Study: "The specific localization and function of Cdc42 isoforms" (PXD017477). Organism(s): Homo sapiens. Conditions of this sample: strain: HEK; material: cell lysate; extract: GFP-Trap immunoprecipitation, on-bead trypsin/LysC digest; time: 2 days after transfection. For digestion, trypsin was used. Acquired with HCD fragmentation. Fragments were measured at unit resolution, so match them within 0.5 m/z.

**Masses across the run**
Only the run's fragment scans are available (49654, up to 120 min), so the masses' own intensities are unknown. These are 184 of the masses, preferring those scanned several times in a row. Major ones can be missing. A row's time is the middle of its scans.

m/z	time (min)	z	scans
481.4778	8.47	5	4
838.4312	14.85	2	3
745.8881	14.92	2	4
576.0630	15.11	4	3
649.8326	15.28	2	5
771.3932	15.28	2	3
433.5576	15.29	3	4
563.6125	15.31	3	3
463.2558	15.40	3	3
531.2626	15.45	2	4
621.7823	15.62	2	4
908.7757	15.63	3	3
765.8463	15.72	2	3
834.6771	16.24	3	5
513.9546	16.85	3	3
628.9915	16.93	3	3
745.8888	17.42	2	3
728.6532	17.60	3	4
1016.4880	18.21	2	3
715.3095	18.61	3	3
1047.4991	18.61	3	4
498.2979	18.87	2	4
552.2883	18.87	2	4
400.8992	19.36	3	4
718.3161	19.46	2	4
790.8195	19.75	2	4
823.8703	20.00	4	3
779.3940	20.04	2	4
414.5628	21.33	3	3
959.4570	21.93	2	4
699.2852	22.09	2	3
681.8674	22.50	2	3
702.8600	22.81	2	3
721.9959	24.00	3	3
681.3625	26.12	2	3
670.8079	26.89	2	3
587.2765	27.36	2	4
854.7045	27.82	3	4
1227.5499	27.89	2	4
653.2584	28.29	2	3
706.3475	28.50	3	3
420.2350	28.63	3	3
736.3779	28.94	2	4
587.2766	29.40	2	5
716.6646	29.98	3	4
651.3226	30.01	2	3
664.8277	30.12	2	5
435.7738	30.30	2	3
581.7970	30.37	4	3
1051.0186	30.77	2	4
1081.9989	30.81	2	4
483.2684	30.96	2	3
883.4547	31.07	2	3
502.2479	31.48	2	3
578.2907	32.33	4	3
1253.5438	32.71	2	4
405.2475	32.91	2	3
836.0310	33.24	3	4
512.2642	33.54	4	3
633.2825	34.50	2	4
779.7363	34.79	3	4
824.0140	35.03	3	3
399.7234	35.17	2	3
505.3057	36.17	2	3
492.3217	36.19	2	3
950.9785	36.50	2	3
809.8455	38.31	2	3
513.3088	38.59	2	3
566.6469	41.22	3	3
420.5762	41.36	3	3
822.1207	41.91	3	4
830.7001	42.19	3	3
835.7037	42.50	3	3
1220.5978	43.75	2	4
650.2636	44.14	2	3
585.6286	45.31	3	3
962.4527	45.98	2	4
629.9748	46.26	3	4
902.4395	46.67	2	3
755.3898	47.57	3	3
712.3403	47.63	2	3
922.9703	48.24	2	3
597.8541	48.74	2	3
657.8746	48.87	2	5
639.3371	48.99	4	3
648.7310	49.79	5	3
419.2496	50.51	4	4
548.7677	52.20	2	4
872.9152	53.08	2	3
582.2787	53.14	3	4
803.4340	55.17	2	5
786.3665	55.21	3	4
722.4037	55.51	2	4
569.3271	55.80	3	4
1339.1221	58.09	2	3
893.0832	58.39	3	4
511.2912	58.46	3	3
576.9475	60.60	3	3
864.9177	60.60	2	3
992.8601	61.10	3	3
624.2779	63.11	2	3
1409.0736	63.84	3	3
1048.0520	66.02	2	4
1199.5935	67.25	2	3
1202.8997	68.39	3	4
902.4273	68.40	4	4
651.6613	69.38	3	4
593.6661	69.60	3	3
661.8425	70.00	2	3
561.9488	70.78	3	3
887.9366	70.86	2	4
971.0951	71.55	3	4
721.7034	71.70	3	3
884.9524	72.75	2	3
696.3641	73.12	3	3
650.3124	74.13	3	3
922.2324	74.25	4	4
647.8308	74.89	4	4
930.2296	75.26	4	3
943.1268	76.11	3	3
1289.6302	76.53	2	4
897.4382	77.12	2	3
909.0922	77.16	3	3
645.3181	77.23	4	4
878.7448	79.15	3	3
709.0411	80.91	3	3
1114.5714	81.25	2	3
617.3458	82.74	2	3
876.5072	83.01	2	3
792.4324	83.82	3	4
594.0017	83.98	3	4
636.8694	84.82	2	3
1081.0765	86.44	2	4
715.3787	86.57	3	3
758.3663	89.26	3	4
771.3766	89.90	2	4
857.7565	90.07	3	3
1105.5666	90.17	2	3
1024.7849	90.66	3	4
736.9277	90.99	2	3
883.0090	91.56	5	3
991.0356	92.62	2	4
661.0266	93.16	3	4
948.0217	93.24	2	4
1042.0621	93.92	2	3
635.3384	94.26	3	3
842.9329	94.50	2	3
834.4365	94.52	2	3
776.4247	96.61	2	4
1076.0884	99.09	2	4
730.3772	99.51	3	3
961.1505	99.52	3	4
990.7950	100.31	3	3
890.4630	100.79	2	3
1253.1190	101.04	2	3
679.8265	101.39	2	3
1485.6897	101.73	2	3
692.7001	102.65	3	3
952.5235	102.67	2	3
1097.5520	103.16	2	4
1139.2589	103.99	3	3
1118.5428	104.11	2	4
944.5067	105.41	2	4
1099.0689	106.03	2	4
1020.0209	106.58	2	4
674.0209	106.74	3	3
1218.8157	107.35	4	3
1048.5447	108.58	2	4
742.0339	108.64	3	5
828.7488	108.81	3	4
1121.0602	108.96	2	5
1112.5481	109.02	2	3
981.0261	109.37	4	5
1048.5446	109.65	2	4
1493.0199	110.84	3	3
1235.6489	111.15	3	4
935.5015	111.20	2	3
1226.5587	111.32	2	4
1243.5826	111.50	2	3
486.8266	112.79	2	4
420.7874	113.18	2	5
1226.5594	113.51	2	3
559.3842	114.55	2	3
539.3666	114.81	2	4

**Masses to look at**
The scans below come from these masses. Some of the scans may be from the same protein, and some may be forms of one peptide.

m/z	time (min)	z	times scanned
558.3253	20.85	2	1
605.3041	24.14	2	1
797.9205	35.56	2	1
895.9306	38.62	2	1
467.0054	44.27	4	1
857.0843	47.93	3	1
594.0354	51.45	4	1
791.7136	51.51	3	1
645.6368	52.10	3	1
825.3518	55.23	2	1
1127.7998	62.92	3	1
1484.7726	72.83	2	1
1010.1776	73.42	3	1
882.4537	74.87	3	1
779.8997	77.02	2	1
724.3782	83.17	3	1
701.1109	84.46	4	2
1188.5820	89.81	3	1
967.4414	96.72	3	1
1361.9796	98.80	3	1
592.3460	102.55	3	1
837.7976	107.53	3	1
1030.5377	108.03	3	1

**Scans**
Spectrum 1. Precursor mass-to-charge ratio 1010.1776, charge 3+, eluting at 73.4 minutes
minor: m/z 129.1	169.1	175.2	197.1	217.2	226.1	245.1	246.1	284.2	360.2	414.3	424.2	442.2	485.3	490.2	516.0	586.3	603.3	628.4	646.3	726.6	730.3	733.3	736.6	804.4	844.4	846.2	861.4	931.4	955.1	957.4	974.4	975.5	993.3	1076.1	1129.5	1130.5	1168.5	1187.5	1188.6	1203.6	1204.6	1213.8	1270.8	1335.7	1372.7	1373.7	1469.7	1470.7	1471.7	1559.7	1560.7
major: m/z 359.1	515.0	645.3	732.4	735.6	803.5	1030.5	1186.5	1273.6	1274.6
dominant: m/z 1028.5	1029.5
Annotated peaks:
ion	m/z
y1+ +R	175.2
y5+	645.3
y7+ +AS	803.5
y8+ +Q	931.4
y9+ +P	1028.5
y9++	515.0
y10+ +T	1129.5
y11+ +G	1186.5
y12+ +S	1273.6
y13+ +V	1372.7
y14+ +P	1469.7
y14++	735.6
y23++	1213.8
y25++ +MI	1335.7
b2+ +IM	245.1
b3+ +N	359.1
b4+ +M	490.2
b5+ +I	603.3
b7+ +EE	861.4
b8+ +I	974.4
b10+ +KT	1203.6
b14+	1559.7
y11-H2O+	1168.5
y14-H2O++	726.6
y19-H2O++	955.1
b5-NH3+	586.3
b7-NH3+	844.4
b8-NH3+	957.4
a2+	217.2
y6+ or b6+	732.4
b3+ M+1	360.2
y5+ M+1	646.3
y7+ M+1	804.4
y9+ M+1	1029.5
y11+ M+1	1187.5
b10+ M+1	1204.6
y12+ M+1	1274.6
y13+ M+1	1373.7
y14+ M+1	1470.7
b14+ M+1	1560.7
Best match: IMNMIEEIKTPASTPVSGTPQASPMIER
Assignment confidence: high
Competing matches: none

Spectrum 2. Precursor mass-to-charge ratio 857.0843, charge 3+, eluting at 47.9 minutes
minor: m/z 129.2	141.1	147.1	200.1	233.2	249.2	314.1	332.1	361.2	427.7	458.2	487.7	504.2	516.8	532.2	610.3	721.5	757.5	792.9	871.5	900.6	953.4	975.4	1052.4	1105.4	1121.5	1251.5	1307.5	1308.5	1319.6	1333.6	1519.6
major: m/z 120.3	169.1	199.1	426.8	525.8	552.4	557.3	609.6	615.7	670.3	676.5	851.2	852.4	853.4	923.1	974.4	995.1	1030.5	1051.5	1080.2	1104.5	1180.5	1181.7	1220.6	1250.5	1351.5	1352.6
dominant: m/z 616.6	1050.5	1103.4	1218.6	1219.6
Annotated peaks:
ion	m/z
y1+ +K	147.1
y3+ +LT	361.2
y5++ +EH	314.1
y7+ +PQ	852.4
y7++	426.8
y8+ +T	953.4
y9+ +P	1050.5
y9++	525.8
y10+ +A	1121.5
y11+ +P	1218.6
y12+ +T	1319.6
b4+	458.2
b5+ +V	557.3
b6+ +L	670.3
b7+ +S	757.5
b8+ +N	871.5
b9+ +C	974.4
b9++	487.7
b10+ +E	1103.4
b10++	552.4
b11+ +F	1250.5
b12+ +T	1351.5
b12++	676.5
b14+ +PA	1519.6
p-H2O+++	851.2
y7+ M+1	853.4
b9+ M+1	975.4
y9+ M+1	1051.5
b10+ M+1	1104.5
y11+ M+1	1219.6
b11+ M+1	1251.5
b12+ M+1	1352.6
Best match: REGDVLSNCEFTPAPTPQEHLTK
Assignment confidence: fairly high
Competing matches: none

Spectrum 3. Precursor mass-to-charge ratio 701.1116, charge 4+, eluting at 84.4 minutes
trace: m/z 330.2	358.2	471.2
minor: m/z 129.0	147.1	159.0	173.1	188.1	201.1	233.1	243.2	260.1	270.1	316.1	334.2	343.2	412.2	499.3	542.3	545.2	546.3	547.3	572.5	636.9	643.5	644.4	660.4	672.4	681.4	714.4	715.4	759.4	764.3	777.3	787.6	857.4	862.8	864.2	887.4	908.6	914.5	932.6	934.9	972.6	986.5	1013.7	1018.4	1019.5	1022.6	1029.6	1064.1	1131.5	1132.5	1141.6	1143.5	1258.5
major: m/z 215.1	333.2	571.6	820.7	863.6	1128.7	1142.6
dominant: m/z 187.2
Annotated peaks:
ion	m/z
y1+ +K	147.1
y2+ +W	333.2
y4+ +PD	545.2
y6+ +DV	759.4
y7+ +K	887.4
y8+ +M	1018.4
y9+ +I	1131.5
y13++	787.6
y15++ +LE	908.6
y20+++	820.7
y21+++ +Q	863.6
b2+ +TL	215.1
b3+ +Q	343.2
b8+	986.5
y1-H2O+	129.0
y2-NH3+	316.1
a2+	187.2
a6+	715.4
W immonium	159.0
y8+ M+1	1019.5
y9+ M+1	1132.5
Best match: TLQMLRENLEEEAIIMKDVPDWK
Assignment confidence: high
Competing matches: none

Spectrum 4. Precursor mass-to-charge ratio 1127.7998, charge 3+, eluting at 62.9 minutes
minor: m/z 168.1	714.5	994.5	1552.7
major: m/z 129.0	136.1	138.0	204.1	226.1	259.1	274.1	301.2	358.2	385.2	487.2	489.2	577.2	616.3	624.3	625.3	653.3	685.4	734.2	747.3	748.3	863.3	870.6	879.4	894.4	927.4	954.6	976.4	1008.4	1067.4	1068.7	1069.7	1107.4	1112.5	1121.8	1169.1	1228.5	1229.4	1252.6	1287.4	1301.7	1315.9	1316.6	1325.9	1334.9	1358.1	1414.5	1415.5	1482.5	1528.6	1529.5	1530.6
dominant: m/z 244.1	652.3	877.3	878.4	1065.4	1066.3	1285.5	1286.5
Annotated peaks:
ion	m/z
y2+ +PK	244.1
y3+ +N	358.2
y4+ +E	487.2
y5+ +E	616.3
y6+ +M	747.3
y7+ +F	894.4
y8+ +N	1008.4
y9+ +G	1065.4
y10+ +Y	1228.5
y11+ +G	1285.5
y12+ +E	1414.5
y13+ +N	1528.6
y22++	1252.6
b4+	489.2
b5+ +Y	652.3
b13+	1482.5
b15++ +EE	870.6
b16++ +I	927.4
y1-H2O+	129.0
y2-H2O+	226.1
a5+	624.3
p-H2O+++	1121.8
Y immonium	136.1
b5+ M+1	653.3
y6+ M+1	748.3
y9+ M+1	1066.3
y10+ M+1	1229.4
y11+ M+1	1286.5
y12+ M+1	1415.5
y13+ M+1	1529.5
Best match: YTSHYPQ(+0.98)PGDDGYEEINEGYGNFMEENPK
Assignment confidence: medium
Competing matches: none

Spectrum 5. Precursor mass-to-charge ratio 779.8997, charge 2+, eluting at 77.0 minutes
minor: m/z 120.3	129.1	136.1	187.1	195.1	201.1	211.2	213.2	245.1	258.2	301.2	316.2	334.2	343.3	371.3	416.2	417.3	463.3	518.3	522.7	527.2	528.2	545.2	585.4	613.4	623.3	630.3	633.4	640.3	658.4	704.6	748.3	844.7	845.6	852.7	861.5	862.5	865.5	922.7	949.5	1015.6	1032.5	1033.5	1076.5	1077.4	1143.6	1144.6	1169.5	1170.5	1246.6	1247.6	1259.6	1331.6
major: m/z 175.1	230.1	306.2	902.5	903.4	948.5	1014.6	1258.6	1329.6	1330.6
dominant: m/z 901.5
Annotated peaks:
ion	m/z
y1+ +R	175.1
y9+	901.5
y10+ +L	1014.6
y11+ +E	1143.6
y12+ +D	1258.6
y13+ +A	1329.6
b2+ +TQ	230.1
b3+ +A	301.2
b4+ +D	416.2
b5+ +E	545.2
b6+ +L	658.4
y6-NH3+	613.4
b2-NH3+	213.2
b5-H2O+	527.2
b6-H2O+	640.3
y9+ M+1	902.5
y10+ M+1	1015.6
y11+ M+1	1144.6
y12+ M+1	1259.6
y13+ M+1	1330.6
Best match: TQADELPACLLSAAR
Assignment confidence: fairly high
Competing matches: none

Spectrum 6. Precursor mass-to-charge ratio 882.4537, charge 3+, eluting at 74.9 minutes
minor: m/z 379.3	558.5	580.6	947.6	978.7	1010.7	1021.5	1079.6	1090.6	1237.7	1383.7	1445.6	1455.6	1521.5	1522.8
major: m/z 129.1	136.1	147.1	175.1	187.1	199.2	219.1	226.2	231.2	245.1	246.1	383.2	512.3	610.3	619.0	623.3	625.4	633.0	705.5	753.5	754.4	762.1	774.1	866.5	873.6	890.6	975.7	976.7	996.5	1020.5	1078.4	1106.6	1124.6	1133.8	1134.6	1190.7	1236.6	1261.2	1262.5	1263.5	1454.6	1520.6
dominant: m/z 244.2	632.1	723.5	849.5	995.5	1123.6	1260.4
Annotated peaks:
ion	m/z
y1+ +R	175.1
y2+ +A	246.1
y3+ +H	383.2
y4+ +E	512.3
y5+ +L	625.4
y6+ +Q	753.5
y7+ +L	866.5
y8+ +E	995.5
y9+ +Q	1123.6
y10+ +L	1236.6
y10++	619.0
y11+ +F	1383.7
y19++	1190.7
b3+ +KHL	379.3
b9+	1134.6
b10+ +Q	1262.5
b10++	632.1
b11++ +F	705.5
b12+ +L	1522.8
b12++	762.1
b14++ +QE	890.6
y9-NH3+ or a9+	1106.6
Y immonium	136.1
y6+ M+1	754.4
y8+ M+1	996.5
y9+ M+1	1124.6
y10+ M+1	1237.7
Best match: KHLNYTEFTQFLQELQLEHAR
Assignment confidence: high
Competing matches: none

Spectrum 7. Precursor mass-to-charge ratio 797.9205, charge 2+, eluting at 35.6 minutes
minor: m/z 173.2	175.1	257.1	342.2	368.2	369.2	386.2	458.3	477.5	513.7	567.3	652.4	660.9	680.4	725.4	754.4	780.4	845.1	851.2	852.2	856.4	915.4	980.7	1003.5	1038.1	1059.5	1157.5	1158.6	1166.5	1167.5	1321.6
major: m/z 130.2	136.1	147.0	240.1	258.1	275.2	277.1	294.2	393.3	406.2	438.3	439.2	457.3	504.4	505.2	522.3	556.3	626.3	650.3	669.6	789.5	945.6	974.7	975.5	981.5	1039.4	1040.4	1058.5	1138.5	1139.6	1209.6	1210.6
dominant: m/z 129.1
Annotated peaks:
ion	m/z
y1+ +K	147.0
y2+ +Q	275.2
y3+ +Y	438.3
y4+ +E	567.3
y5+ +L	680.4
y8+ +ETE	1039.4
y9+ +V	1138.5
y10+ +A	1209.6
y11++ +K	669.6
y13++ +GL	754.4
b3+ +SGL	258.1
b4+ +K	386.2
b5+ +A	457.3
b6+ +V	556.3
b9+ +ETE	915.4
b11+ +LE	1157.5
y1-H2O+	129.1
y2-H2O+	257.1
b3-H2O+	240.1
b4-H2O+	368.2
Y immonium	136.1
b5+ M+1	458.3
y8+ M+1	1040.4
b11+ M+1	1158.6
y10+ M+1	1210.6
Best match: SGLKAVETELEYQK
Assignment confidence: high
Competing matches: none

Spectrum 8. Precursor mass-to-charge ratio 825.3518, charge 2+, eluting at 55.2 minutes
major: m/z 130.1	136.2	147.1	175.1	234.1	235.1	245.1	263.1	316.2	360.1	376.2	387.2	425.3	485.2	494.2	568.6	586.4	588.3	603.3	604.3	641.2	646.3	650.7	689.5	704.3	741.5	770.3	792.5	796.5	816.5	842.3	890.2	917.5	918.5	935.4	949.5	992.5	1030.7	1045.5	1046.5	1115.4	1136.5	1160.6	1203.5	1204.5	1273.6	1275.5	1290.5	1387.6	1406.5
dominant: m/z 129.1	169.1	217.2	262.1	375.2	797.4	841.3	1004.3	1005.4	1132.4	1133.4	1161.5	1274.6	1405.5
Annotated peaks:
ion	m/z
y1+ +R	175.1
y2+ +S	262.1
y4+ +CE	494.2
y5+ +F	641.2
y6+ +E	770.3
y7+ +A	841.3
y8+ +Y	1004.3
y9+ +Q	1132.4
y10+ +A	1203.5
y11+ +S	1290.5
y12+ +D	1405.5
b2+ +IM	245.1
b3+ +D	360.1
b6+ +SAQ	646.3
y9-NH3+	1115.4
a2+	217.2
p-H2O++	816.5
Y immonium	136.2
y7+ M+1	842.3
y8+ M+1	1005.4
y9+ M+1	1133.4
y12+ M+1	1406.5
Best match: IMDSAQYAEFCESR
Assignment confidence: fairly high
Competing matches: none

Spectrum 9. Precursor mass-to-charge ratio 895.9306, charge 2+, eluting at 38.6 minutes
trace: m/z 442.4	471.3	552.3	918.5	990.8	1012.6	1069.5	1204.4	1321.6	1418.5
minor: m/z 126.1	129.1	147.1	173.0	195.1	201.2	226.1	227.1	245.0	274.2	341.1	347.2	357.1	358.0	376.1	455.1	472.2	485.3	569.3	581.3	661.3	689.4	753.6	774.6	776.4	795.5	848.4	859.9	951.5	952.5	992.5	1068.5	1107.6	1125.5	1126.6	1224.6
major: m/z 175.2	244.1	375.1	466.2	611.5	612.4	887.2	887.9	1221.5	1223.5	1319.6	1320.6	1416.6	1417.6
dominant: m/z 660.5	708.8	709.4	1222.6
Annotated peaks:
ion	m/z
y1+ +R	175.2
y3+ +YK	466.2
y4+ +D	581.3
y7+ +GPI	848.4
y9+ +GY	1068.5
y10+ +G	1125.5
y11+ +P	1222.6
y11++	611.5
y12+ +P	1319.6
y12++	660.5
y13+ +P	1416.6
y13++	708.8
y14++ +M	774.6
b2+ +QD	244.1
b3+ +M	375.1
b4+ +P	472.2
b5+ +P	569.3
y10-H2O+	1107.6
b2-H2O+	226.1
b3-H2O+	357.1
b4-NH3+	455.1
b5-NH3+	552.3
a3+	347.2
p-H2O++	887.2
y10+ M+1	1126.6
y11+ M+1	1223.5
y12+ M+1	1320.6
Best match: QDMPPPGGYGPIDYKR
Assignment confidence: high
Competing matches: none

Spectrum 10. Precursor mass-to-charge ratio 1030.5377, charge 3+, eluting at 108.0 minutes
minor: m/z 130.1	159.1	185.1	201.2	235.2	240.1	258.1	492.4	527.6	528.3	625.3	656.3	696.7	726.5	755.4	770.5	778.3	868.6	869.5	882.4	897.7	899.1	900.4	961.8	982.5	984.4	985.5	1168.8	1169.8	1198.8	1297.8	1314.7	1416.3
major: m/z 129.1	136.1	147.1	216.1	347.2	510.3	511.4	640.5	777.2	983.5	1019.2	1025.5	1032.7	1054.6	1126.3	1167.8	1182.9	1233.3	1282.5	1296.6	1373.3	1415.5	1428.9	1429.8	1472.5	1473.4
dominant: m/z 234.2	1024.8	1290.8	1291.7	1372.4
Annotated peaks:
ion	m/z
y1+ +K	147.1
y2+ +S	234.2
y3+ +I	347.2
y4+ +Y	510.3
y5+ +D	625.3
y6+ +T	726.5
y11++	640.5
y15++	897.7
y16++ +E	961.8
b2+ +RT	258.1
b6+	656.3
b7+ +V	755.4
b8+ +L	868.6
b9+ +D	983.5
b9++	492.4
b10+ +A	1054.6
b12+ +LE	1296.6
b14++ +QQ	777.2
b20++	1126.3
b21++ +L	1182.9
b22++ +T	1233.3
b23++ +D	1290.8
b24++ +Y	1372.4
b25++ +I	1428.9
b26++ +S	1472.5
y2-H2O+	216.1
b2-H2O+	240.1
a1+ or y1-H2O+	129.1
p-H2O+++	1024.8
Y immonium	136.1
y4+ M+1	511.4
b9+ M+1	984.4
Best match: RTPMGIVLDALEQQEEGINRLTDYISK
Assignment confidence: high
Competing matches: none

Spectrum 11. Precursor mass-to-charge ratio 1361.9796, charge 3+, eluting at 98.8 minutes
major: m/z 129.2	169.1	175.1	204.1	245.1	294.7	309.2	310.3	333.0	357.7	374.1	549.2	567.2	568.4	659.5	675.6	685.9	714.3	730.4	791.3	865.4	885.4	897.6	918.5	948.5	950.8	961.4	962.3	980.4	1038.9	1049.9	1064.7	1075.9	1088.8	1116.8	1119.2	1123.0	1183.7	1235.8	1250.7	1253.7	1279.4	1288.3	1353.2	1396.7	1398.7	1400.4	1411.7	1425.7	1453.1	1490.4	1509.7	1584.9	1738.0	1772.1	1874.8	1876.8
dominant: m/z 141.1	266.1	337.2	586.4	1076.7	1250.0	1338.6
Annotated peaks:
ion	m/z
y1+ +R	175.1
y3+ +AQ	374.1
y6+ +INE	730.4
y8+ +QC	961.4
y12+	1396.7
y13+ +I	1509.7
y19++	1116.8
y35+++	1250.0
b2+ +AP	169.1
b3+ +P	266.1
b4+ +A	337.2
b7++ +PGP	294.7
b8+ +A	659.5
b14++	567.2
a2+	141.1
a4+ or y5++	309.2
y8+ M+1	962.3
Best match: APPAPGPASGGSGEVDELFDVKNAFYIGSYQQCINEAQR via the M+1 peak
Assignment confidence: fairly high
Competing matches: none

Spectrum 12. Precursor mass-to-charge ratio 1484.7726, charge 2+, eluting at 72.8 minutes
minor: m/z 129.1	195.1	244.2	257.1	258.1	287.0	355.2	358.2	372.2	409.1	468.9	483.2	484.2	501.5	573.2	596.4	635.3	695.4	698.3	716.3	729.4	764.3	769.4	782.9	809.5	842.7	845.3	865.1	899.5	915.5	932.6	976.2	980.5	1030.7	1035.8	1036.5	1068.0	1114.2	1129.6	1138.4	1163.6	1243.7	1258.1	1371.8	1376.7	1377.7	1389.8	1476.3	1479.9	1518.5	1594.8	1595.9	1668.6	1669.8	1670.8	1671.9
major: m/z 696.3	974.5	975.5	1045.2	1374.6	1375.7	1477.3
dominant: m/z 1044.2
Annotated peaks:
ion	m/z
y5+	635.3
y6+ +E	764.3
y8+ +PL	974.5
y12+	1374.6
y22++	1243.7
y24++ +QQ	1371.8
b3+ +IIQ	355.2
b4+ +Q	483.2
b5+ +I	596.4
b6+ +V	695.4
b13+	1479.9
b14+ +D	1594.8
y1-H2O+	129.1
b14+ M+1	1595.9
Best match: IIQQIVIQNDKGQ(+0.98)DPDSTPLENFNIK
Assignment confidence: very low
Competing matches: IIQQIVIQ(+0.98)NDKGQDPDSTPLENFNIK - very low; IIQQIVIQN(+0.98)DKGQDPDSTPLENFNIK - very low; IIQQ(+0.98)IVIQNDKGQDPDSTPLENFNIK - very low

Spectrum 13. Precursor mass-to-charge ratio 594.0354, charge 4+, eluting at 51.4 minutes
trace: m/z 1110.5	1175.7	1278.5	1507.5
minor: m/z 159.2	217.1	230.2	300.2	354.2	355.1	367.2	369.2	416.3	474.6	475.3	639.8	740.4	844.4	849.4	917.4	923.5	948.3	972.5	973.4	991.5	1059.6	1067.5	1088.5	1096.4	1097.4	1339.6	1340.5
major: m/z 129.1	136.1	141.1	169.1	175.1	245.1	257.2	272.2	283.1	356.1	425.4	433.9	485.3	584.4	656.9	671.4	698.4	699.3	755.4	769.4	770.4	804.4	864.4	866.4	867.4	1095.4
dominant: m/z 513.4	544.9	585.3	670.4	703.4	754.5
Annotated peaks:
ion	m/z
y1+ +R	175.1
y3+ +LQ	416.3
y4+ +P	513.4
y4++	257.2
y5+ +A	584.4
y6+ +N	698.4
y7+ +A	769.4
y8+ +P	866.4
y8++	433.9
y12+	1278.5
y12++	639.8
b2+ +TQ	230.2
b3+ +H	367.2
b5+ +CD	585.3
b8+ +PEH	948.3
b8++	474.6
b9+ +F	1095.4
b11+ +PF	1339.6
b11++	670.4
b13+ +PA	1507.5
b13++	754.5
y8-NH3+	849.4
b10-NH3+	1175.7
a9+	1067.5
y6+ M+1	699.3
y7+ M+1	770.4
y8+ M+1	867.4
b9+ M+1	1096.4
Best match: TQHCDPEHFPFPAPANAPLQR
Assignment confidence: fairly high
Competing matches: none

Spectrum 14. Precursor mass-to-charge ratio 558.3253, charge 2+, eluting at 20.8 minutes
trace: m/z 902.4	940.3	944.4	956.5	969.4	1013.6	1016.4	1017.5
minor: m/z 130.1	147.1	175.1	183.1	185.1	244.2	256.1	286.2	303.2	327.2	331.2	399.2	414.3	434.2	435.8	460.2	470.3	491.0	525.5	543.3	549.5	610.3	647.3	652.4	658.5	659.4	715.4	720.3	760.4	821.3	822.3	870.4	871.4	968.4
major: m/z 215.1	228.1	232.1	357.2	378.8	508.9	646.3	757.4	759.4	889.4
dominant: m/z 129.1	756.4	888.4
Annotated peaks:
ion	m/z
y1+ +R	175.1
y2+ +G	232.1
y4+ +ID	460.2
y6+ +SV	646.3
y7+ +L	759.4
y8+ +E	888.4
y9+ +K	1016.4
y9++	508.9
b2+ +VK	228.1
b3+ +E	357.2
b4+ +L	470.3
y2-NH3+	215.1
y8-H2O+	870.4
y8-H2O++	435.8
p-H2O++	549.5
y6+ M+1	647.3
y7+ M+1	760.4
y8+ M+1	889.4
y9+ M+1	1017.5
Best match: VKELSVIDGR
Assignment confidence: high
Competing matches: none

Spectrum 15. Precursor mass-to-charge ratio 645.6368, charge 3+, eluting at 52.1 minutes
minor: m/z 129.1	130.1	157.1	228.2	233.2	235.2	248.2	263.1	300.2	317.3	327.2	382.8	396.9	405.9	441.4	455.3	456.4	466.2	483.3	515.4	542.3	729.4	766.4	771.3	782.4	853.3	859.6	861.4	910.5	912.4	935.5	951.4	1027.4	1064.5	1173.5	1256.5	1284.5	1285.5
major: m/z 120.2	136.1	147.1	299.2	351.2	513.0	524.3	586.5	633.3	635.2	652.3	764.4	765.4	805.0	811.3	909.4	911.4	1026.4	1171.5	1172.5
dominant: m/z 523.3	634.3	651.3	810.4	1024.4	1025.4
Annotated peaks:
ion	m/z
y1+ +K	147.1
y2+ +T	248.2
y3+ +C	351.2
y5+ +GD	523.3
y6+ +Q	651.3
y7+ +L	764.4
y7++	382.8
y8+ +F	911.4
y14++	805.0
b2+ +YY	327.2
b3+ +R	483.3
b6+ +PTE	810.4
b6++	405.9
b7+ +V	909.4
b8+ +D	1024.4
b8++	513.0
b9+ +F	1171.5
b9++	586.5
b10+ +L	1284.5
y1-H2O+	129.1
y6-H2O+	633.3
a2+	299.2
a6+	782.4
F immonium	120.2
Y immonium	136.1
y5+ M+1	524.3
y6+ M+1	652.3
y7+ M+1	765.4
b6+ M+1	811.3
b7+ M+1	910.5
y8+ M+1	912.4
b8+ M+1	1025.4
b9+ M+1	1172.5
b10+ M+1	1285.5
Best match: YYRPTEVDFLQGDCTK
Assignment confidence: fairly high
Competing matches: none

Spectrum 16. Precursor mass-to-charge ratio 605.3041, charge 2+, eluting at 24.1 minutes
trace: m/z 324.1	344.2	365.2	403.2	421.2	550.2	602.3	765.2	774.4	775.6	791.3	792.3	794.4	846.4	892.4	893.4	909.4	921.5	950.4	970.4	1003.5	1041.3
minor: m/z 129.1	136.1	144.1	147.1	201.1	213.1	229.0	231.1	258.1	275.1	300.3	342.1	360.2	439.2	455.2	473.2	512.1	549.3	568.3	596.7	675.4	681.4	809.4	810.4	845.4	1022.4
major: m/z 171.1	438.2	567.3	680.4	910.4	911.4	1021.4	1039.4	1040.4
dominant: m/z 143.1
Relative to scan 7, this peptide measures about 385.23 Da lighter. Recurring here: that scan's y1+, y2+, y3+, y4+, y5+ and y8+. Moved by the same mass: that scan's b6+ to 171.1 (b2+ here).
Annotated peaks:
ion	m/z
y1+ +K	147.1
y2+ +Q	275.1
y3+ +Y	438.2
y4+ +E	567.3
y5+ +L	680.4
y6+ +E	809.4
y7+ +T	910.4
y8+ +E	1039.4
b2+ +AV	171.1
b3+ +E	300.3
y1-H2O+	129.1
y2-NH3+	258.1
y3-NH3+	421.2
y4-H2O+	549.3
y6-H2O+	791.3
y7-H2O+	892.4
y7-NH3+	893.4
y8-H2O+	1021.4
b5-H2O+	512.1
a2+	143.1
Y immonium	136.1
y3+ M+1	439.2
y4+ M+1	568.3
y5+ M+1	681.4
y6+ M+1	810.4
y7+ M+1	911.4
y8+ M+1	1040.4
Best match: AVETELEYQK
Assignment confidence: high
Competing matches: none

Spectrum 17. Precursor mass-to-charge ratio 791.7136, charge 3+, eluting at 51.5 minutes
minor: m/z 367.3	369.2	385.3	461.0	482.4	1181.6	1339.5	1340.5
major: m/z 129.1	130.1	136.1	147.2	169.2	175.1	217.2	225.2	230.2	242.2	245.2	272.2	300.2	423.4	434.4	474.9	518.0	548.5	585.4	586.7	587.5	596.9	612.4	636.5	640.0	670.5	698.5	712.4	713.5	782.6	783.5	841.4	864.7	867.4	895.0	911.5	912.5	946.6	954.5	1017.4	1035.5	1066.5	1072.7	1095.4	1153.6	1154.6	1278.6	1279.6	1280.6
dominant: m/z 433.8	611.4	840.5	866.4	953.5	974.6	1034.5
Same neutral mass as scan 13, at another charge and at about the same time. Recurring here: that scan's b11+, b11++, y1+, y6+, y8+, y8++, y12+ and y12++.
Annotated peaks:
ion	m/z
y1+ +R	175.1
y6+	698.5
y7++ +A	385.3
y8+ +P	866.4
y8++	433.8
y10+ +PA	1034.5
y10++	518.0
y11+ +F	1181.6
y12+ +P	1278.6
y12++	640.0
y16++	895.0
y19++ +HCD	1072.7
b2+ +TQ	230.2
b3+ +H	367.3
b5+ +CD	585.4
b8++ +PEH	474.9
b9+ +F	1095.4
b9++	548.5
b10++ +P	596.9
b11+ +F	1339.5
b11++	670.5
y8+ M+1	867.4
y10+ M+1	1035.5
y12+ M+1	1279.6
b11+ M+1	1340.5
Best match: TQHCDPEHFPFPAPANAPLQR
Assignment confidence: fairly high
Competing matches: none

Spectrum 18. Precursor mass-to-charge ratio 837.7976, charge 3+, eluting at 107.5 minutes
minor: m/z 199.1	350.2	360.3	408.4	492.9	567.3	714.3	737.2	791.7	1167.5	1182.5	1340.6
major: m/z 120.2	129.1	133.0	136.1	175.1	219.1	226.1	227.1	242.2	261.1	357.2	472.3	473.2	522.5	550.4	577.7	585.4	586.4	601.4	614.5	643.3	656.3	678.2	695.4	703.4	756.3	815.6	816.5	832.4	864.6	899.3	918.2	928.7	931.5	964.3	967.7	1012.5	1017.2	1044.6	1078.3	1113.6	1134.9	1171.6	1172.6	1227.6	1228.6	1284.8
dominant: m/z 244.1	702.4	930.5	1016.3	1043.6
Annotated peaks:
ion	m/z
y1+ +R	175.1
y3+ +GK	360.3
y6+ +GAL	601.4
y7+ +T	702.4
y8+ +L	815.6
y8++	408.4
y9+ +D	930.5
y10+ +I	1043.6
y10++	522.5
y11+ +Q	1171.6
y11++	586.4
y12+ +L	1284.8
y16++	864.6
y17++ +K	928.7
y18++ +A	964.3
y20++ +DI	1078.3
y21++ +L	1134.9
b2+ +DQ	244.1
b3+ +L	357.2
b4+ +D	472.3
b5+ +I	585.4
b6+ +A	656.3
b8+ +KD	899.3
b9+ +I	1012.5
b10++ +S	550.4
b11+ +Q	1227.6
b11++	614.5
b12+ +L	1340.6
b14++ +QI	791.7
b2-H2O+	226.1
b2-NH3+	227.1
b5-H2O+	567.3
y18+++ or y12++	643.3
y7+ M+1	703.4
y8+ M+1	816.5
y9+ M+1	931.5
y10+ M+1	1044.6
y11+ M+1	1172.6
Best match: DQLDIAKDISQLQIDLTGALGKR
Assignment confidence: high
Competing matches: none

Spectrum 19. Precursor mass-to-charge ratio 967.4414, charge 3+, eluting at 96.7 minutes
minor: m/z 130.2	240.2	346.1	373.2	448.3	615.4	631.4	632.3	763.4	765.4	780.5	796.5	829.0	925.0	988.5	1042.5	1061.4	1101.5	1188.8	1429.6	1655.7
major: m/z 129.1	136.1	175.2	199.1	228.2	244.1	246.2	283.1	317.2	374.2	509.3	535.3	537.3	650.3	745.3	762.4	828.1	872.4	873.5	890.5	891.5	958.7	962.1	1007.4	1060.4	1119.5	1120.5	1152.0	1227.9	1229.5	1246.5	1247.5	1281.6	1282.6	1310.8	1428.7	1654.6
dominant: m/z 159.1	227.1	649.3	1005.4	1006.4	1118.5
Annotated peaks:
ion	m/z
y1+ +R	175.2
y2+ +A	246.2
y3+ +A	317.2
y4+ +M	448.3
y5+ +S	535.3
y6+ +N	649.3
y7+ +L	762.4
y8+ +Q	890.5
y9+ +D	1005.4
y10+ +I	1118.5
y11+ +Y	1281.6
y12+ +F	1428.7
y14+ +PE	1654.6
y14++	828.1
b2+ +DQ	244.1
b8+	872.4
b10+ +TS	1060.4
b11+ +W	1246.5
y6-H2O+	631.4
y7-NH3+	745.3
y8-NH3+	873.5
y9-NH3+	988.5
y10-NH3+	1101.5
b2-NH3+	227.1
b10-H2O+	1042.5
b11-NH3+	1229.5
Y immonium	136.1
W immonium	159.1
y6+ M+1	650.3
y7+ M+1	763.4
y8+ M+1	891.5
y9+ M+1	1006.4
b10+ M+1	1061.4
y10+ M+1	1119.5
b11+ M+1	1247.5
y11+ M+1	1282.6
y12+ M+1	1429.6
y14+ M+1	1655.7
Best match: DQEENKGATSWPEFYIDQLNSMAAR
Assignment confidence: high
Competing matches: none

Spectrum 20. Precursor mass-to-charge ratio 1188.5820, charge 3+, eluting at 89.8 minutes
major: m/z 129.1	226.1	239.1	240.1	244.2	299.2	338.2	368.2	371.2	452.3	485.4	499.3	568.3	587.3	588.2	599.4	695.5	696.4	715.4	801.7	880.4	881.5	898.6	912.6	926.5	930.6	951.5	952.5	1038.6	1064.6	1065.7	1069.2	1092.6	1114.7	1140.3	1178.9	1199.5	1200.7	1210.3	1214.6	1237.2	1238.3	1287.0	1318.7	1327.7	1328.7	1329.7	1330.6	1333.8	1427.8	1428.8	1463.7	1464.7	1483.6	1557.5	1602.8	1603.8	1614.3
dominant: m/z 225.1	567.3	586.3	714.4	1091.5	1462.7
Annotated peaks:
ion	m/z
y9+	881.5
y11+ +PI	1091.5
y21++	1069.2
b2+ +SH	225.1
b3+ +L	338.2
b4+ +N	452.3
b5+ +F	599.4
b8+ +SML	930.6
b13+	1427.8
b13++	714.4
b16++ +HCQ	898.6
b23++	1237.2
y1-H2O+	129.1
y15+ or y29++	1483.6
y11+ M+1	1092.6
b13+ M+1	1428.8
Best match: SHLNFSMLESPALHCQPSTSSAFPIGSSGFSLVK
Assignment confidence: fairly high
Competing matches: none

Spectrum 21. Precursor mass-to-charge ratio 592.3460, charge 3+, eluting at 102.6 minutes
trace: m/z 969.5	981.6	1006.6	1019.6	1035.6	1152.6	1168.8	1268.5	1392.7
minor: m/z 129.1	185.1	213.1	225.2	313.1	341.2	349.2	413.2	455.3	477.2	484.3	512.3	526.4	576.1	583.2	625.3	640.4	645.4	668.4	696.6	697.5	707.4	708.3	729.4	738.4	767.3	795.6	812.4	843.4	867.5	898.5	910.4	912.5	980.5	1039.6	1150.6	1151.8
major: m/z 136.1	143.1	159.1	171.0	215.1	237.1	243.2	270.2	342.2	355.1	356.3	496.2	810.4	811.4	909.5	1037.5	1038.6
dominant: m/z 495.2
Annotated peaks:
ion	m/z
y3+ +GHK	341.2
y5+ +PG	495.2
y7+ +LV	707.4
y8+ +C	810.4
y9+ +V	909.5
y9++	455.3
y10+ +A	980.5
y11+ +G	1037.5
y12+ +L	1150.6
y12++	576.1
y14+ +EI	1392.7
b2+ +VA	171.0
b3+ +V	270.2
b5+ +LE	512.3
b6+ +I	625.3
b6++	313.1
b7+ +L	738.4
b8+ +G	795.6
y1-H2O+	129.1
y5-H2O+	477.2
a2+	143.1
a5+	484.3
y5+ M+1	496.2
y8+ M+1	811.4
y9+ M+1	910.4
y10+ M+1	981.6
y11+ M+1	1038.6
y12+ M+1	1151.8
Best match: VAVLEILGAVCLVPGGHK
Assignment confidence: fairly high
Competing matches: none

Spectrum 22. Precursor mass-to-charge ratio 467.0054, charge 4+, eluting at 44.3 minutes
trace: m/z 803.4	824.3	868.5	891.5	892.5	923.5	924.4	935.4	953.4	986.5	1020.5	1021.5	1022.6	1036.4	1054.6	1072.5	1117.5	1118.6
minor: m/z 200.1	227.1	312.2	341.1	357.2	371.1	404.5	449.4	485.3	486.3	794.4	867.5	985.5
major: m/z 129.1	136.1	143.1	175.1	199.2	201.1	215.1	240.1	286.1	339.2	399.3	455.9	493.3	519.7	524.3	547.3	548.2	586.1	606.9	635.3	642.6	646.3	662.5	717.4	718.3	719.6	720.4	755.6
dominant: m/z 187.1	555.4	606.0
Annotated peaks:
ion	m/z
y1+ +R	175.1
y7++	455.9
y8++ +Q	519.7
y9++ +A	555.4
y10++ +T	606.0
y10+++	404.5
y11++ +L	662.5
y12++ +D	719.6
y13++ +A	755.6
b2++ +QQ	129.1
y8-H2O+	1020.5
b2-NH3+	240.1
b3-NH3+	339.2
b5-H2O+	524.3
y6++ or a4+	399.3
y8-H2O+ M+1	1021.5
Best match: QQVADLTAQLHELSRR
Assignment confidence: high
Competing matches: none

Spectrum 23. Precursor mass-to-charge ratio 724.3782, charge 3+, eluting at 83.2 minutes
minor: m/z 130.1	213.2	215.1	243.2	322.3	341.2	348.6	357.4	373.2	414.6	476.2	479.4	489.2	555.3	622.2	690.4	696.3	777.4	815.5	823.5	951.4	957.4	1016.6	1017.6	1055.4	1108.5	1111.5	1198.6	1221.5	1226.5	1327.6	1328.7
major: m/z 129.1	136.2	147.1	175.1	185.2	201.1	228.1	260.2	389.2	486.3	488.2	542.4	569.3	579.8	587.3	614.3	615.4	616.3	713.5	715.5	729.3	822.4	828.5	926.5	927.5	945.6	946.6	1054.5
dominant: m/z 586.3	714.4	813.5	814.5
Annotated peaks:
ion	m/z
y1+ +K	147.1
y2+ +L	260.2
y3+ +L	373.2
y4+ +I	486.3
y5+ +Q	614.3
y6+ +V	713.5
y6++	357.4
y7+ +T	814.5
y8+ +M	945.6
y9+ +A	1016.6
b2+ +AL	185.2
b3+ +H	322.3
b6+ +QGD	622.2
b8+ +SL	822.4
b9+ +E	951.4
b9++	476.2
b10+ +C	1054.5
b12+ +TA	1226.5
y1-H2O+	129.1
y2-NH3+	243.2
y6-NH3+	696.3
b11-H2O++	569.3
y7+ M+1	815.5
b8+ M+1	823.5
y8+ M+1	946.6
y9+ M+1	1017.6
b10+ M+1	1055.4
Best match: ALHQGDSLECTAMTVQILLK
Assignment confidence: fairly high
Competing matches: none

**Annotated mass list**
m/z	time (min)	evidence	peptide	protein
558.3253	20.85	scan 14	VKELSVIDGR	DAAM1 (or a close relative)
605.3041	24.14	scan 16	AVETELEYQK	DAAM1
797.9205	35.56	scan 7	SGLKAVETELEYQK	DAAM1
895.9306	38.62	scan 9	QDMPPPGGYGPIDYKR	NDUFA13
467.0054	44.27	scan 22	QQVADLTAQLHELSRR	DAAM1
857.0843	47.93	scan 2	REGDVLSNCEFTPAPTPQEHLTK	TTC27
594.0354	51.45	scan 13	TQHCDPEHFPFPAPANAPLQR	ARAF
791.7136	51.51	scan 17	TQHCDPEHFPFPAPANAPLQR	ARAF
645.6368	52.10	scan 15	YYRPTEVDFLQGDCTK	GMDS
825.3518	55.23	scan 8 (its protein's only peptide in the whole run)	IMDSAQYAEFCESR	SUPT3H (rests on one peptide)
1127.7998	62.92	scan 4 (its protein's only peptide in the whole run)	YTSHYPQ(+0.98)PGDDGYEEINEGYGNFMEENPK (uncertain)	SLC35G2, if the peptide is right (rests on one peptide)
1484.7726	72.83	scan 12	IIQQIVIQNDKGQ(+0.98)DPDSTPLENFNIK (only a guess)	DAAM1, if the peptide is right
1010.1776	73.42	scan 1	IMNMIEEIKTPASTPVSGTPQASPMIER	BAIAP2L1
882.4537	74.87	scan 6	KHLNYTEFTQFLQELQLEHAR	SLC25A12
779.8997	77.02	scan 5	TQADELPACLLSAAR	ARAF
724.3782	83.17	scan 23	ALHQGDSLECTAMTVQILLK	COPE
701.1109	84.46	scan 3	TLQMLRENLEEEAIIMKDVPDWK	NDUFA13
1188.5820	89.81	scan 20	SHLNFSMLESPALHCQPSTSSAFPIGSSGFSLVK	NUP153
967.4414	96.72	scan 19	DQEENKGATSWPEFYIDQLNSMAAR	DAAM1
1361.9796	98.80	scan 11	APPAPGPASGGSGEVDELFDVKNAFYIGSYQQCINEAQR via the M+1 peak	COPE
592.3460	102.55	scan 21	VAVLEILGAVCLVPGGHK	DAAM1 (or a close relative)
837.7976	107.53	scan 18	DQLDIAKDISQLQIDLTGALGKR	TTC27
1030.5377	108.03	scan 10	RTPMGIVLDALEQQEEGINRLTDYISK	ARL6IP5

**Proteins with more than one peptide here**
- Scans 2 and 18: 2 peptides of Tetratricopeptide repeat protein 27 (TTC27, Q6P3X3). These scans cover residues 252-274 and 291-313 of its 843 residues.
- Scans 3 and 9: 2 peptides of NADH dehydrogenase [ubiquinone] 1 alpha subcomplex subunit 13 (NDUFA13, Q9P0J0). These scans cover residues 8-23 and 83-105 of its 144 residues.
- Scans 5, 13 and 17: 2 peptides of Serine/threonine-protein kinase A-Raf (ARAF, P10398). These scans cover residues 189-209 and 589-603 of its 606 residues.
- Scans 7, 14, 16, 19, 21 and 22: 6 peptides of Disheveled-associated activator of morphogenesis 1 (DAAM1, Q9Y4D1). These scans cover residues 92-116, 221-238, 506-521, 682-691 and 901-914 of its 1078 residues. 2 of the peptides could also come from a close relative. Scan 12 may belong here too.
- Scans 11 and 23: 2 peptides of Coatomer subunit epsilon (COPE, O14579). These scans cover residues 2-40 and 139-158 of its 308 residues.